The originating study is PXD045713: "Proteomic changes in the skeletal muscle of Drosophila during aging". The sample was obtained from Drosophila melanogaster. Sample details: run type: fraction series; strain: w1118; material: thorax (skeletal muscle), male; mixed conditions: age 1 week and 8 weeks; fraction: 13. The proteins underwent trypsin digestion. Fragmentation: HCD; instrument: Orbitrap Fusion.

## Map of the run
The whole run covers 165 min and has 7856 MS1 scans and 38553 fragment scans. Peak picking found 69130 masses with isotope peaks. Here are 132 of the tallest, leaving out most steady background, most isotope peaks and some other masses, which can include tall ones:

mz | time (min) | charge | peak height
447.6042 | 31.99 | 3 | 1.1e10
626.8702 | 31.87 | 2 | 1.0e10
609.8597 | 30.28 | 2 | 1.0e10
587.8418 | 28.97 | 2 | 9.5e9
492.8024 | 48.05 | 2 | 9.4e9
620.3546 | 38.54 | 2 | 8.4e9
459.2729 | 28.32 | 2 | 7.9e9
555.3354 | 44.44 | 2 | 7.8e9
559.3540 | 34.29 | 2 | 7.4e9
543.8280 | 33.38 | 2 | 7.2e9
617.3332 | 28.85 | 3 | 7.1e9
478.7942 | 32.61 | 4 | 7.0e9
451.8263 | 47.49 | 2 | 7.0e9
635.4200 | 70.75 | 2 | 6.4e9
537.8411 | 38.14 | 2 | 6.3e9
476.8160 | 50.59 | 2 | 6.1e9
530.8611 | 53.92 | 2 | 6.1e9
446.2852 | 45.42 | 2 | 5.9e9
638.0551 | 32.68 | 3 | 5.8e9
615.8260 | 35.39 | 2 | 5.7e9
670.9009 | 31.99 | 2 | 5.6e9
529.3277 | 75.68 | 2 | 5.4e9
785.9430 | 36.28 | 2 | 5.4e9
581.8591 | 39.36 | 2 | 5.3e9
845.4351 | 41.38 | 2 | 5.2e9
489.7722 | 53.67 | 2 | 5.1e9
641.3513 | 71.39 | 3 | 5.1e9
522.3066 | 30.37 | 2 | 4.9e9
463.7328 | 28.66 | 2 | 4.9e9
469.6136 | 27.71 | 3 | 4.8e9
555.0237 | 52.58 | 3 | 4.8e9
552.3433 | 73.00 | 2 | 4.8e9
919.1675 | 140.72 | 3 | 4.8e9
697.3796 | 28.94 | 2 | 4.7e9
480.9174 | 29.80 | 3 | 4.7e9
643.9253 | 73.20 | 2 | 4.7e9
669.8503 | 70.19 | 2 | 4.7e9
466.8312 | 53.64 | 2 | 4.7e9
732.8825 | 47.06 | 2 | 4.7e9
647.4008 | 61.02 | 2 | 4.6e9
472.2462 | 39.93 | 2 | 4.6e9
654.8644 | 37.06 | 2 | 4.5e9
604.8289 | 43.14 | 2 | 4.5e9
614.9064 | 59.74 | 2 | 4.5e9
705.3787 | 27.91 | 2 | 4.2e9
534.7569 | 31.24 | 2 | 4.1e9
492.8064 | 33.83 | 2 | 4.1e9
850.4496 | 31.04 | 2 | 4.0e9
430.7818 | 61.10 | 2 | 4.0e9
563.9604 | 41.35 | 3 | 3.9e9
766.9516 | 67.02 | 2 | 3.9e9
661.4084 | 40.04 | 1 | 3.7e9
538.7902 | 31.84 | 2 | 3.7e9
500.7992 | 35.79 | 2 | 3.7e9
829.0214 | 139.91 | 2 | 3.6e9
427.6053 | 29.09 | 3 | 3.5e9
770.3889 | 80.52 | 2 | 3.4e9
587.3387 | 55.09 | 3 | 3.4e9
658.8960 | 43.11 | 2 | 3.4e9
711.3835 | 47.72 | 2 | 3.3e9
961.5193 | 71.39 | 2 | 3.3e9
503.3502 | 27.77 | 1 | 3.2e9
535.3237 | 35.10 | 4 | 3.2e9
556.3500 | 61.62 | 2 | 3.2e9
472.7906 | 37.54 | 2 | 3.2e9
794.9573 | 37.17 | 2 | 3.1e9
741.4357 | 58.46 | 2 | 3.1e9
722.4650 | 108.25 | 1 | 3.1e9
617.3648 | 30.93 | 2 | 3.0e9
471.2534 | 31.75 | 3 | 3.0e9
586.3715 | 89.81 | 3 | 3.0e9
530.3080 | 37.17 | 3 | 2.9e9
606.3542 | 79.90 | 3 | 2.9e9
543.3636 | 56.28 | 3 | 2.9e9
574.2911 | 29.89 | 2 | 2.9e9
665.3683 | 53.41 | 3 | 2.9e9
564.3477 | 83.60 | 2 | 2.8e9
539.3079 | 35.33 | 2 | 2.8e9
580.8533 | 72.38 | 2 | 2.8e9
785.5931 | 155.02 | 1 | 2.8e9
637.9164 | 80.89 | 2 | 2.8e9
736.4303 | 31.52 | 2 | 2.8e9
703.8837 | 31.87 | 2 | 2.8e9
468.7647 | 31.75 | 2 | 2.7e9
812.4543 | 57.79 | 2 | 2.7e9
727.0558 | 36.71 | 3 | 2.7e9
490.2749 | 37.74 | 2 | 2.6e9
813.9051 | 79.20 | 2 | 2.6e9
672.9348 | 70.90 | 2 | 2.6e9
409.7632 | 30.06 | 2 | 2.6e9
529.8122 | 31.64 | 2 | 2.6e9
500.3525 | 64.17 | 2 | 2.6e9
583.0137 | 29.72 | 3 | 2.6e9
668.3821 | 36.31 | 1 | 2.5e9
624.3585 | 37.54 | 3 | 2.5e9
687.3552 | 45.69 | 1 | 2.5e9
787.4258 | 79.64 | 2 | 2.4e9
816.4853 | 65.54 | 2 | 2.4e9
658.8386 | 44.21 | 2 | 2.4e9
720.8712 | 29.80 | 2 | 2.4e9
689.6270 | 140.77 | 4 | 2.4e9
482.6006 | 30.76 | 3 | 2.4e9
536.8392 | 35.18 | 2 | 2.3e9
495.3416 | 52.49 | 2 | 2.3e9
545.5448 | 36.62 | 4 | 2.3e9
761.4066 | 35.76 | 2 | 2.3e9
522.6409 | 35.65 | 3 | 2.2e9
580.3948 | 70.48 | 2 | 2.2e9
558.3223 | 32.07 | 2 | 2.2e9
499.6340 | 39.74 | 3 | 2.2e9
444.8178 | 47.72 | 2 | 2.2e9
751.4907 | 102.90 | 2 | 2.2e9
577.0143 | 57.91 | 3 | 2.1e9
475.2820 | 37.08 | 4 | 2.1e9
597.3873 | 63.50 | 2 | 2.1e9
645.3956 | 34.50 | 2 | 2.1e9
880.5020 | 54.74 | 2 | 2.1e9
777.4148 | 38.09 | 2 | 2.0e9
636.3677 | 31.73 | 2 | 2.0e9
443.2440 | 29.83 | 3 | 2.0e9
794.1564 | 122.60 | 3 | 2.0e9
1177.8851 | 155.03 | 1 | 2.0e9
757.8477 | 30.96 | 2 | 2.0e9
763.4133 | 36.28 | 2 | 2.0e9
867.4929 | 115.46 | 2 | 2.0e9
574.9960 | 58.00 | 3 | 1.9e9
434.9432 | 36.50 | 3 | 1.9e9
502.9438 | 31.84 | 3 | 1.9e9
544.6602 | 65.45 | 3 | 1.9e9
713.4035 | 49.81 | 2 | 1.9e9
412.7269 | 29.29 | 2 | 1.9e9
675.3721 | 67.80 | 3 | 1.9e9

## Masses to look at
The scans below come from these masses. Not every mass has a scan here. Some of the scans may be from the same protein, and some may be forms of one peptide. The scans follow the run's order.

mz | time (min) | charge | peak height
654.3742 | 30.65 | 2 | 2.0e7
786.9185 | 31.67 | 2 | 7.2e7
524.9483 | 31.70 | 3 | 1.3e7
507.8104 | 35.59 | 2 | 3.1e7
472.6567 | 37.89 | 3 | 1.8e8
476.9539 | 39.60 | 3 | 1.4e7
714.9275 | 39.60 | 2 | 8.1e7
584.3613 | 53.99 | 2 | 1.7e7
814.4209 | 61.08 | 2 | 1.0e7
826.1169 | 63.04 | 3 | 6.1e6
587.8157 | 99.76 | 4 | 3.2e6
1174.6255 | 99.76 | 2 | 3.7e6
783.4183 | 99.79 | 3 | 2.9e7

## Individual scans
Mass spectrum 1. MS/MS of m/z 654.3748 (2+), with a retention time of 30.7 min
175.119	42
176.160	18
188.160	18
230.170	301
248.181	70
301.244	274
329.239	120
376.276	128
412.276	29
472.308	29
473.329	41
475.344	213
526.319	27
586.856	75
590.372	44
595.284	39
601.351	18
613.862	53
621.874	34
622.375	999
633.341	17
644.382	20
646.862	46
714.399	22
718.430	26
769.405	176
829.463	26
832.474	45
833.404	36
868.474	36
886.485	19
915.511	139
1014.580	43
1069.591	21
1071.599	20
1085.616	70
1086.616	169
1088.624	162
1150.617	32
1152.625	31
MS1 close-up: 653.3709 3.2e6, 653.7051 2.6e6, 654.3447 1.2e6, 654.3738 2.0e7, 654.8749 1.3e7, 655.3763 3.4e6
Marked peaks:
| m/z | ion |
|---|---|
| 376.28 | y1 |
| 475.34 | y2 |
| 590.37 | y3 |
| 718.43 | y4 |
| 832.47 | y5 |
| 329.24 | b1 |
| 833.40 | b5 |
| 915.51 | y6-64 |
| 412.28 | b2-64 |
| 526.32 | b3-64 |
| 769.41 | b5-64 |
| 868.47 | b6-64 |
| 301.24 | a1 |
| 622.38 | p-64(2+) |
| 230.17 | cleaved tag |
Leading candidate: (+229.16)-VM(+15.99)NQDVK(+229.16) [99%]
Source protein: Moesin/ezrin/radixin homolog 1 (Moe, P46150)

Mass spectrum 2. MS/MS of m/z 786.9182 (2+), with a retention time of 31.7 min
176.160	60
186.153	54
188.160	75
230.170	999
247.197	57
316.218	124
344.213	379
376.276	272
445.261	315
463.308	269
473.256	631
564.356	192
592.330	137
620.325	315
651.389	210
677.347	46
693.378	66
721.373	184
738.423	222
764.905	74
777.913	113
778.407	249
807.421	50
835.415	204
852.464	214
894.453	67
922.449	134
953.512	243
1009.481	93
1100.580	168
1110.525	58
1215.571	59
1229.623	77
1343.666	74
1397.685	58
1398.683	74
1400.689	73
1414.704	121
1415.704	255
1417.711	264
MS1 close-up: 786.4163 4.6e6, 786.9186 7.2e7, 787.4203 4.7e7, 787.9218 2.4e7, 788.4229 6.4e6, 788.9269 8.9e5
Marked peaks:
| m/z | ion |
|---|---|
| 376.28 | y1 |
| 463.31 | y2 |
| 564.36 | y3 |
| 651.39 | y4 |
| 738.42 | y5 |
| 852.46 | y6 |
| 953.51 | y7 |
| 1100.58 | y8 |
| 1229.62 | y9 |
| 344.21 | b1 |
| 473.26 | b2 |
| 620.33 | b3 |
| 721.37 | b4 |
| 835.42 | b5 |
| 922.45 | b6 |
| 1009.48 | b7 |
| 1110.53 | b8 |
| 316.22 | a1 |
| 445.26 | a2 |
| 592.33 | a3 |
| 693.38 | a4 |
| 807.42 | a5 |
| 894.45 | a6 |
| 777.91 | p-18(2+) |
| 778.41 | p-17(2+) |
| 230.17 | cleaved tag |
Leading candidate: (+229.16)-NEFTNSSTSK(+229.16) [99%]
Source protein: Probable protein phosphatase CG10417 (CG10417, Q7K4Q5)

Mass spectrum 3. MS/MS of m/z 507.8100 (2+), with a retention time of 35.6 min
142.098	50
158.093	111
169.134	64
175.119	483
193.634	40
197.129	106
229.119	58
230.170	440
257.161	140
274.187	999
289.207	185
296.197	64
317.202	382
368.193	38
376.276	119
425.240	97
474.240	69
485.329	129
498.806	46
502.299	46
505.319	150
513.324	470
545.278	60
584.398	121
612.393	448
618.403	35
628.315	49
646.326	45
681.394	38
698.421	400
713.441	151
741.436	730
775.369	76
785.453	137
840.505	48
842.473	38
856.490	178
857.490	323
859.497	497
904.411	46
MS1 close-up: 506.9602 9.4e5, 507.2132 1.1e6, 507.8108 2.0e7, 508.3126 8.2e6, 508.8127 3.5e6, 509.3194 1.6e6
Marked peaks:
| m/z | ion |
|---|---|
| 175.12 | y1 |
| 274.19 | y2 |
| 502.30 | y4 |
| 698.42 | y6 |
| 317.20 | b1 |
| 513.32 | b3 |
| 612.39 | b4 |
| 741.44 | b5 |
| 840.51 | b6 |
| 158.09 | y1-17 |
| 257.16 | y2-17 |
| 681.39 | y6-17 |
| 289.21 | a1 |
| 485.33 | a3 |
| 584.40 | a4 |
| 713.44 | a5 |
| 498.81 | p-18(2+) |
| 169.13 | int. PV-28 |
| 197.13 | int. PV |
| 229.12 | int. VE |
| 296.20 | int. PVV |
| 425.24 | int. PVVE |
| 230.17 | cleaved tag |
Leading candidate: (+229.16)-SPVVEVR [99%]
Source protein: Probable cytochrome P450 6a21 (Cyp6a21, Q9V774)
Apparently also in the isolation window: (+229.16)-DEATEEIEK(+229.16) (3+), giving y1 376.28, b2 474.24, y2 505.32, b3 545.28, y3 618.40, b4 646.33, b5 775.37, b6 904.41

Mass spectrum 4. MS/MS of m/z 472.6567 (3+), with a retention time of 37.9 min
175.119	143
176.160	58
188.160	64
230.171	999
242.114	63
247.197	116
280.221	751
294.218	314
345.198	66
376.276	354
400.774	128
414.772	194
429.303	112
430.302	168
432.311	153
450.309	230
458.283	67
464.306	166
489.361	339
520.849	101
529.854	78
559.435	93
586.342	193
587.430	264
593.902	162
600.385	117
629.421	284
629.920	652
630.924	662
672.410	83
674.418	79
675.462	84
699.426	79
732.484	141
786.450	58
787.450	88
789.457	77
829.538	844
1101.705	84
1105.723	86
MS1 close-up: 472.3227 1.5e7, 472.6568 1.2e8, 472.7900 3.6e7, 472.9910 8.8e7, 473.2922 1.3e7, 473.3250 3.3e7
Marked peaks:
| m/z | ion |
|---|---|
| 376.28 | y1 |
| 489.36 | y2 |
| 675.46 | y4 |
| 732.48 | y5 |
| 829.54 | y6 |
| 587.43 | b1 |
| 294.22 | b1(2+) |
| 414.77 | b4(2+) |
| 464.31 | b5(2+) |
| 520.85 | b6(2+) |
| 559.44 | a1 |
| 242.11 | int. PGS |
| 230.17 | cleaved tag |
Leading candidate: (+229.16)-K(+229.16)PGSVLK(+229.16) [75%] or (+229.16)-K(+229.16)PGSVIK(+229.16) [20%]
Source protein: LD24793p (Ref1, Q9V3E7)

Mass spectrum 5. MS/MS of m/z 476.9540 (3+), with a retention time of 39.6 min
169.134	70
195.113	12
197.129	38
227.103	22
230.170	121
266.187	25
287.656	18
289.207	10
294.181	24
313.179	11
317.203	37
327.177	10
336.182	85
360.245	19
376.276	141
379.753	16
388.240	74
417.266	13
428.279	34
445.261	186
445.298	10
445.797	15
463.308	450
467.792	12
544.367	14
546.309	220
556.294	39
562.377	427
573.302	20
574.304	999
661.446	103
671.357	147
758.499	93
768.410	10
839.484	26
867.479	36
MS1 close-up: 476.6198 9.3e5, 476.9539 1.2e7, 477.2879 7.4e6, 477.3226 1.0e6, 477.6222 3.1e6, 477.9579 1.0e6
Marked peaks:
| m/z | ion |
|---|---|
| 376.28 | y1 |
| 463.31 | y2 |
| 562.38 | y3 |
| 661.45 | y4 |
| 758.50 | y5 |
| 379.75 | y5(2+) |
| 428.28 | y6(2+) |
| 317.20 | b1 |
| 388.24 | b2 |
| 445.26 | b3 |
| 574.30 | b4 |
| 671.36 | b5 |
| 768.41 | b6 |
| 867.48 | b7 |
| 445.30 | y2-18 |
| 544.37 | y3-18 |
| 556.29 | b4-18 |
| 289.21 | a1 |
| 360.25 | a2 |
| 417.27 | a3 |
| 546.31 | a4 |
| 839.48 | a7 |
| 169.13 | int. PV-28 |
| 195.11 | int. PP |
| 197.13 | int. PV |
| 227.10 | int. EP |
| 294.18 | int. PPV |
| 230.17 | cleaved tag |
Leading candidate: (+229.16)-SAGEPPVVSK(+229.16) [99%]
Source protein: GH05942p (DmTOM1, Q9VSZ1)

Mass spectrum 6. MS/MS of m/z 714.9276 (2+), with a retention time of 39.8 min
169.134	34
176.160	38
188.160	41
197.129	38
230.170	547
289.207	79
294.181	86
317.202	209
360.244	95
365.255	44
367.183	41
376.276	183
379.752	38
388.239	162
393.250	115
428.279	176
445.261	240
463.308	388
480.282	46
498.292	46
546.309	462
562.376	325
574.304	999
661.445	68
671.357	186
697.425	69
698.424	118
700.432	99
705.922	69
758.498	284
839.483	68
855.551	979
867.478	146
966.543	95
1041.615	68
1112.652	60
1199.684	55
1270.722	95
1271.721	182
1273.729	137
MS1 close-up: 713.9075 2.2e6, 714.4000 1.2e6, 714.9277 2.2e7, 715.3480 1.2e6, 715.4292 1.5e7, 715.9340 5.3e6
The same neutral mass as scan 5, in a different charge state and at about the same time. Shared peaks include that scan's b7, y1, y2, y3, y4, y5, y5(2+) and y6(2+).
Marked peaks:
| m/z | ion |
|---|---|
| 376.28 | y1 |
| 463.31 | y2 |
| 562.38 | y3 |
| 661.45 | y4 |
| 758.50 | y5 |
| 379.75 | y5(2+) |
| 855.55 | y6 |
| 428.28 | y6(2+) |
| 1041.62 | y8 |
| 1112.65 | y9 |
| 317.20 | b1 |
| 388.24 | b2 |
| 445.26 | b3 |
| 574.30 | b4 |
| 671.36 | b5 |
| 867.48 | b7 |
| 966.54 | b8 |
| 289.21 | a1 |
| 360.24 | a2 |
| 546.31 | a4 |
| 839.48 | a7 |
| 705.92 | p-18(2+) |
| 169.13 | int. PV-28 |
| 197.13 | int. PV |
| 294.18 | int. PPV |
| 393.25 | int. PPVV |
| 480.28 | int. PPVVS |
| 230.17 | cleaved tag |
Leading candidate: (+229.16)-SAGEPPVVSK(+229.16) [99%]
Source protein: GH05942p (DmTOM1, Q9VSZ1)

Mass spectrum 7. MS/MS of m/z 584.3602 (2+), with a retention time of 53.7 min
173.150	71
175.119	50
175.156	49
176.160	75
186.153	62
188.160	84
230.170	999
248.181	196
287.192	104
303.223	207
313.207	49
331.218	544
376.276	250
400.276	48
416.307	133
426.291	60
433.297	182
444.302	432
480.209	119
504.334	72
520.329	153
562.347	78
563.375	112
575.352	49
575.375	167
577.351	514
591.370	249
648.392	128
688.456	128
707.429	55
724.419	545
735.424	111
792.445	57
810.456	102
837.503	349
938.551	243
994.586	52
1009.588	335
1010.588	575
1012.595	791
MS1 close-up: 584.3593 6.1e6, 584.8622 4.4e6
Marked peaks:
| m/z | ion |
|---|---|
| 376.28 | y1 |
| 433.30 | y2 |
| 520.33 | y3 |
| 577.35 | y4 |
| 724.42 | y5 |
| 837.50 | y6 |
| 331.22 | b1 |
| 444.30 | b2 |
| 591.37 | b3 |
| 648.39 | b4 |
| 735.42 | b5 |
| 792.45 | b6 |
| 426.29 | b2-18 |
| 303.22 | a1 |
| 416.31 | a2 |
| 563.38 | a3 |
| 707.43 | a5 |
| 575.35 | p-18(2+) |
| 230.17 | cleaved tag |
Leading candidate: (+229.16)-TLFGSGK(+229.16) [99%]
Source protein: RE67480p (CG5116, Q8SYD1)

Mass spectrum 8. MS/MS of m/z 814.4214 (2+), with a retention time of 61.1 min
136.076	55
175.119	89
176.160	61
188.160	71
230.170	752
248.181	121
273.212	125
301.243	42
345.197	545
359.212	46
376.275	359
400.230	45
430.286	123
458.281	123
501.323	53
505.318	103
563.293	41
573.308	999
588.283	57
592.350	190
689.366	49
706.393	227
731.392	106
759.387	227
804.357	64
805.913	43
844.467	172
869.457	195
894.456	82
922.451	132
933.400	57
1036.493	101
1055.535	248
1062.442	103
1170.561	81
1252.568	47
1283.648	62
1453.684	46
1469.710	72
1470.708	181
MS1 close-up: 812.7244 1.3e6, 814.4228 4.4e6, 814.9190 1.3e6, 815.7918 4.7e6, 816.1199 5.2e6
Marked peaks:
| m/z | ion |
|---|---|
| 376.28 | y1 |
| 505.32 | y2 |
| 592.35 | y3 |
| 706.39 | y4 |
| 869.46 | y5 |
| 1055.54 | y6 |
| 1170.56 | y7 |
| 1283.65 | y8 |
| 345.20 | b1 |
| 458.28 | b2 |
| 573.31 | b3 |
| 759.39 | b4 |
| 922.45 | b5 |
| 1036.49 | b6 |
| 1252.57 | b8 |
| 689.37 | y4-17 |
| 430.29 | a2 |
| 731.39 | a4 |
| 894.46 | a5 |
| 805.91 | p-17(2+) |
| 136.08 | imm Y |
| 230.17 | cleaved tag |
Leading candidate: (+229.16)-DIDWYNSEK(+229.16) [99%]
Source protein: Histidine protein methyltransferase 1 homolog (Dmel\CG17219, Q9VQK8)

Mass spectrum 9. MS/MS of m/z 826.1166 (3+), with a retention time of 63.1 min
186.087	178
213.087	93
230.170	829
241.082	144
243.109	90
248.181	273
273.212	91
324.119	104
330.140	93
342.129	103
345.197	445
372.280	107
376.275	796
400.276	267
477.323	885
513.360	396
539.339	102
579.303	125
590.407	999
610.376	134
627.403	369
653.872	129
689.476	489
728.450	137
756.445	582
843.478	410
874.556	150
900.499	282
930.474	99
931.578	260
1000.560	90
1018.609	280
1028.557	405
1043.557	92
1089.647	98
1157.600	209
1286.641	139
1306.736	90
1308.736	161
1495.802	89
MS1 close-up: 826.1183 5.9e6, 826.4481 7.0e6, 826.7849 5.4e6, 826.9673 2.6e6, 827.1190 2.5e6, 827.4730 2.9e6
Marked peaks:
| m/z | ion |
|---|---|
| 376.28 | y1 |
| 477.32 | y2 |
| 590.41 | y3 |
| 689.48 | y4 |
| 874.56 | y6 |
| 931.58 | y7 |
| 1018.61 | y8 |
| 1089.65 | y9 |
| 400.28 | b2 |
| 513.36 | b3 |
| 627.40 | b4 |
| 756.45 | b5 |
| 843.48 | b6 |
| 900.50 | b7 |
| 1028.56 | b8 |
| 1157.60 | b9 |
| 1286.64 | b10 |
| 610.38 | b4-17 |
| 372.28 | a2 |
| 728.45 | a5 |
| 1000.56 | a8 |
| 186.09 | int. GQ |
| 243.11 | int. GGQ |
| 330.14 | int. SGGQ |
| 230.17 | cleaved tag |
Leading candidate: (+229.16)-GILNESGQEETASGGQVLTK(+229.16) [99%]
Source protein: LP10161p (Dmel\CG17068, Q9VR80)

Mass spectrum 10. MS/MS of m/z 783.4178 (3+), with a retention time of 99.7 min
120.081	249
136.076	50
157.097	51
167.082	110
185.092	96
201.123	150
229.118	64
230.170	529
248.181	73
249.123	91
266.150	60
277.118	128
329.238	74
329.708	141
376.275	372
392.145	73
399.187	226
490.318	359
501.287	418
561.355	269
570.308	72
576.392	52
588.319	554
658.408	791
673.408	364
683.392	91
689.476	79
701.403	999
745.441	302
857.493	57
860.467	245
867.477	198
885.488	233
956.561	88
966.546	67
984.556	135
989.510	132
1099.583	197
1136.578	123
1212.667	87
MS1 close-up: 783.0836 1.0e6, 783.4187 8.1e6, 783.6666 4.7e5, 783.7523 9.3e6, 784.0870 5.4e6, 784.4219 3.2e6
Marked peaks:
| m/z | ion |
|---|---|
| 376.28 | y1 |
| 490.32 | y2 |
| 561.36 | y3 |
| 658.41 | y4 |
| 329.71 | y4(2+) |
| 745.44 | y5 |
| 860.47 | y6 |
| 989.51 | y7 |
| 1136.58 | y8 |
| 329.24 | b1 |
| 501.29 | b3 |
| 588.32 | b4 |
| 701.40 | b5 |
| 885.49 | b7 |
| 984.56 | b8 |
| 1099.58 | b9 |
| 1212.67 | b10 |
| 570.31 | b4-18 |
| 683.39 | b5-18 |
| 867.48 | b7-18 |
| 966.55 | b8-18 |
| 673.41 | a5 |
| 857.49 | a7 |
| 956.56 | a8 |
| 157.10 | int. PS-28 |
| 167.08 | int. PS-18 |
| 185.09 | int. PS |
| 201.12 | int. SL |
| 229.12 | int. DL |
| 249.12 | int. FE-28 |
| 277.12 | int. FE |
| 392.15 | int. FED |
| 399.19 | int. PSVD |
| 120.08 | imm F |
| 230.17 | cleaved tag |
Leading candidate: (+229.16)-VGDSLPSVDLFEDSPANK(+229.16) [99%]
Source protein: Peroxiredoxin-5 (Prx5, Q960M4)

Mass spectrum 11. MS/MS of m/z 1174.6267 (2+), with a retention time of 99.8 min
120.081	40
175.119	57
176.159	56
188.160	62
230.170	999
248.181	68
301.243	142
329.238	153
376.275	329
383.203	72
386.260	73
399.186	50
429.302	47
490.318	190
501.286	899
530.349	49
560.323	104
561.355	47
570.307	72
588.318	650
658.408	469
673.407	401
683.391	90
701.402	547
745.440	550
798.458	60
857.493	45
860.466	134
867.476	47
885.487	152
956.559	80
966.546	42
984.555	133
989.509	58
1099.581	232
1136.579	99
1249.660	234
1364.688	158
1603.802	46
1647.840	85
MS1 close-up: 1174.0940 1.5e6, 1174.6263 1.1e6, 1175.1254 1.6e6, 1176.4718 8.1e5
Same neutral mass as scan 10, in a different charge state and at about the same time. The peaks in common include scan 10's y1, y2, y3, y4, y5, y6, y7 and y8.
Marked peaks:
| m/z | ion |
|---|---|
| 376.28 | y1 |
| 490.32 | y2 |
| 561.36 | y3 |
| 658.41 | y4 |
| 745.44 | y5 |
| 860.47 | y6 |
| 989.51 | y7 |
| 1136.58 | y8 |
| 1249.66 | y9 |
| 1364.69 | y10 |
| 1647.84 | y13 |
| 329.24 | b1 |
| 386.26 | b2 |
| 501.29 | b3 |
| 588.32 | b4 |
| 701.40 | b5 |
| 798.46 | b6 |
| 885.49 | b7 |
| 984.56 | b8 |
| 1099.58 | b9 |
| 1603.80 | b13 |
| 570.31 | b4-18 |
| 683.39 | b5-18 |
| 867.48 | b7-18 |
| 966.55 | b8-18 |
| 301.24 | a1 |
| 560.32 | a4 |
| 673.41 | a5 |
| 857.49 | a7 |
| 956.56 | a8 |
| 399.19 | int. PSVD |
| 120.08 | imm F |
| 230.17 | cleaved tag |
Leading candidate: (+229.16)-VGDSLPSVDLFEDSPANK(+229.16) [99%]
Source protein: Peroxiredoxin-5 (Prx5, Q960M4)

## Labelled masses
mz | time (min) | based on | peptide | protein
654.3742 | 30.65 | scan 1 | (+229.16)-VM(+15.99)NQDVK(+229.16) | Moe
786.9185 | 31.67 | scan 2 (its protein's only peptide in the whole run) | (+229.16)-NEFTNSSTSK(+229.16) | CG10417 (rests on one peptide)
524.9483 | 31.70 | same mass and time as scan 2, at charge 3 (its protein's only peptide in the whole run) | (+229.16)-NEFTNSSTSK(+229.16) | CG10417 (rests on one peptide)
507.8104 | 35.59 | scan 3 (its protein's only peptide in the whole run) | (+229.16)-SPVVEVR | Cyp6a21 (rests on one peptide)
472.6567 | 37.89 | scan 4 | (+229.16)-K(+229.16)PGSVLK(+229.16) (I or L uncertain) | Ref1
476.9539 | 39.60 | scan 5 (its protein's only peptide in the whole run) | (+229.16)-SAGEPPVVSK(+229.16) | DmTOM1 (rests on one peptide)
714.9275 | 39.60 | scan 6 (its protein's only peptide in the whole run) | (+229.16)-SAGEPPVVSK(+229.16) | DmTOM1 (rests on one peptide)
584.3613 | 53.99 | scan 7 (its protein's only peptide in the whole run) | (+229.16)-TLFGSGK(+229.16) | RE67480p (Q8SYD1) (rests on one peptide)
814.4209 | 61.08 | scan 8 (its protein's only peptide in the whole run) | (+229.16)-DIDWYNSEK(+229.16) | Histidine protein methyltransferase 1 homolog (Q9VQK8) (rests on one peptide)
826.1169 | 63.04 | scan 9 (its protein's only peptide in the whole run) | (+229.16)-GILNESGQEETASGGQVLTK(+229.16) | LP10161p (Q9VR80) (rests on one peptide)
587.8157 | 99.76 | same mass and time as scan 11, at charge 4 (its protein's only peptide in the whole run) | (+229.16)-VGDSLPSVDLFEDSPANK(+229.16) | Prx5 (rests on one peptide)
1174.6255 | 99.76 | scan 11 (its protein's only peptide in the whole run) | (+229.16)-VGDSLPSVDLFEDSPANK(+229.16) | Prx5 (rests on one peptide)
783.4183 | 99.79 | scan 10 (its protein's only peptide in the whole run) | (+229.16)-VGDSLPSVDLFEDSPANK(+229.16) | Prx5 (rests on one peptide)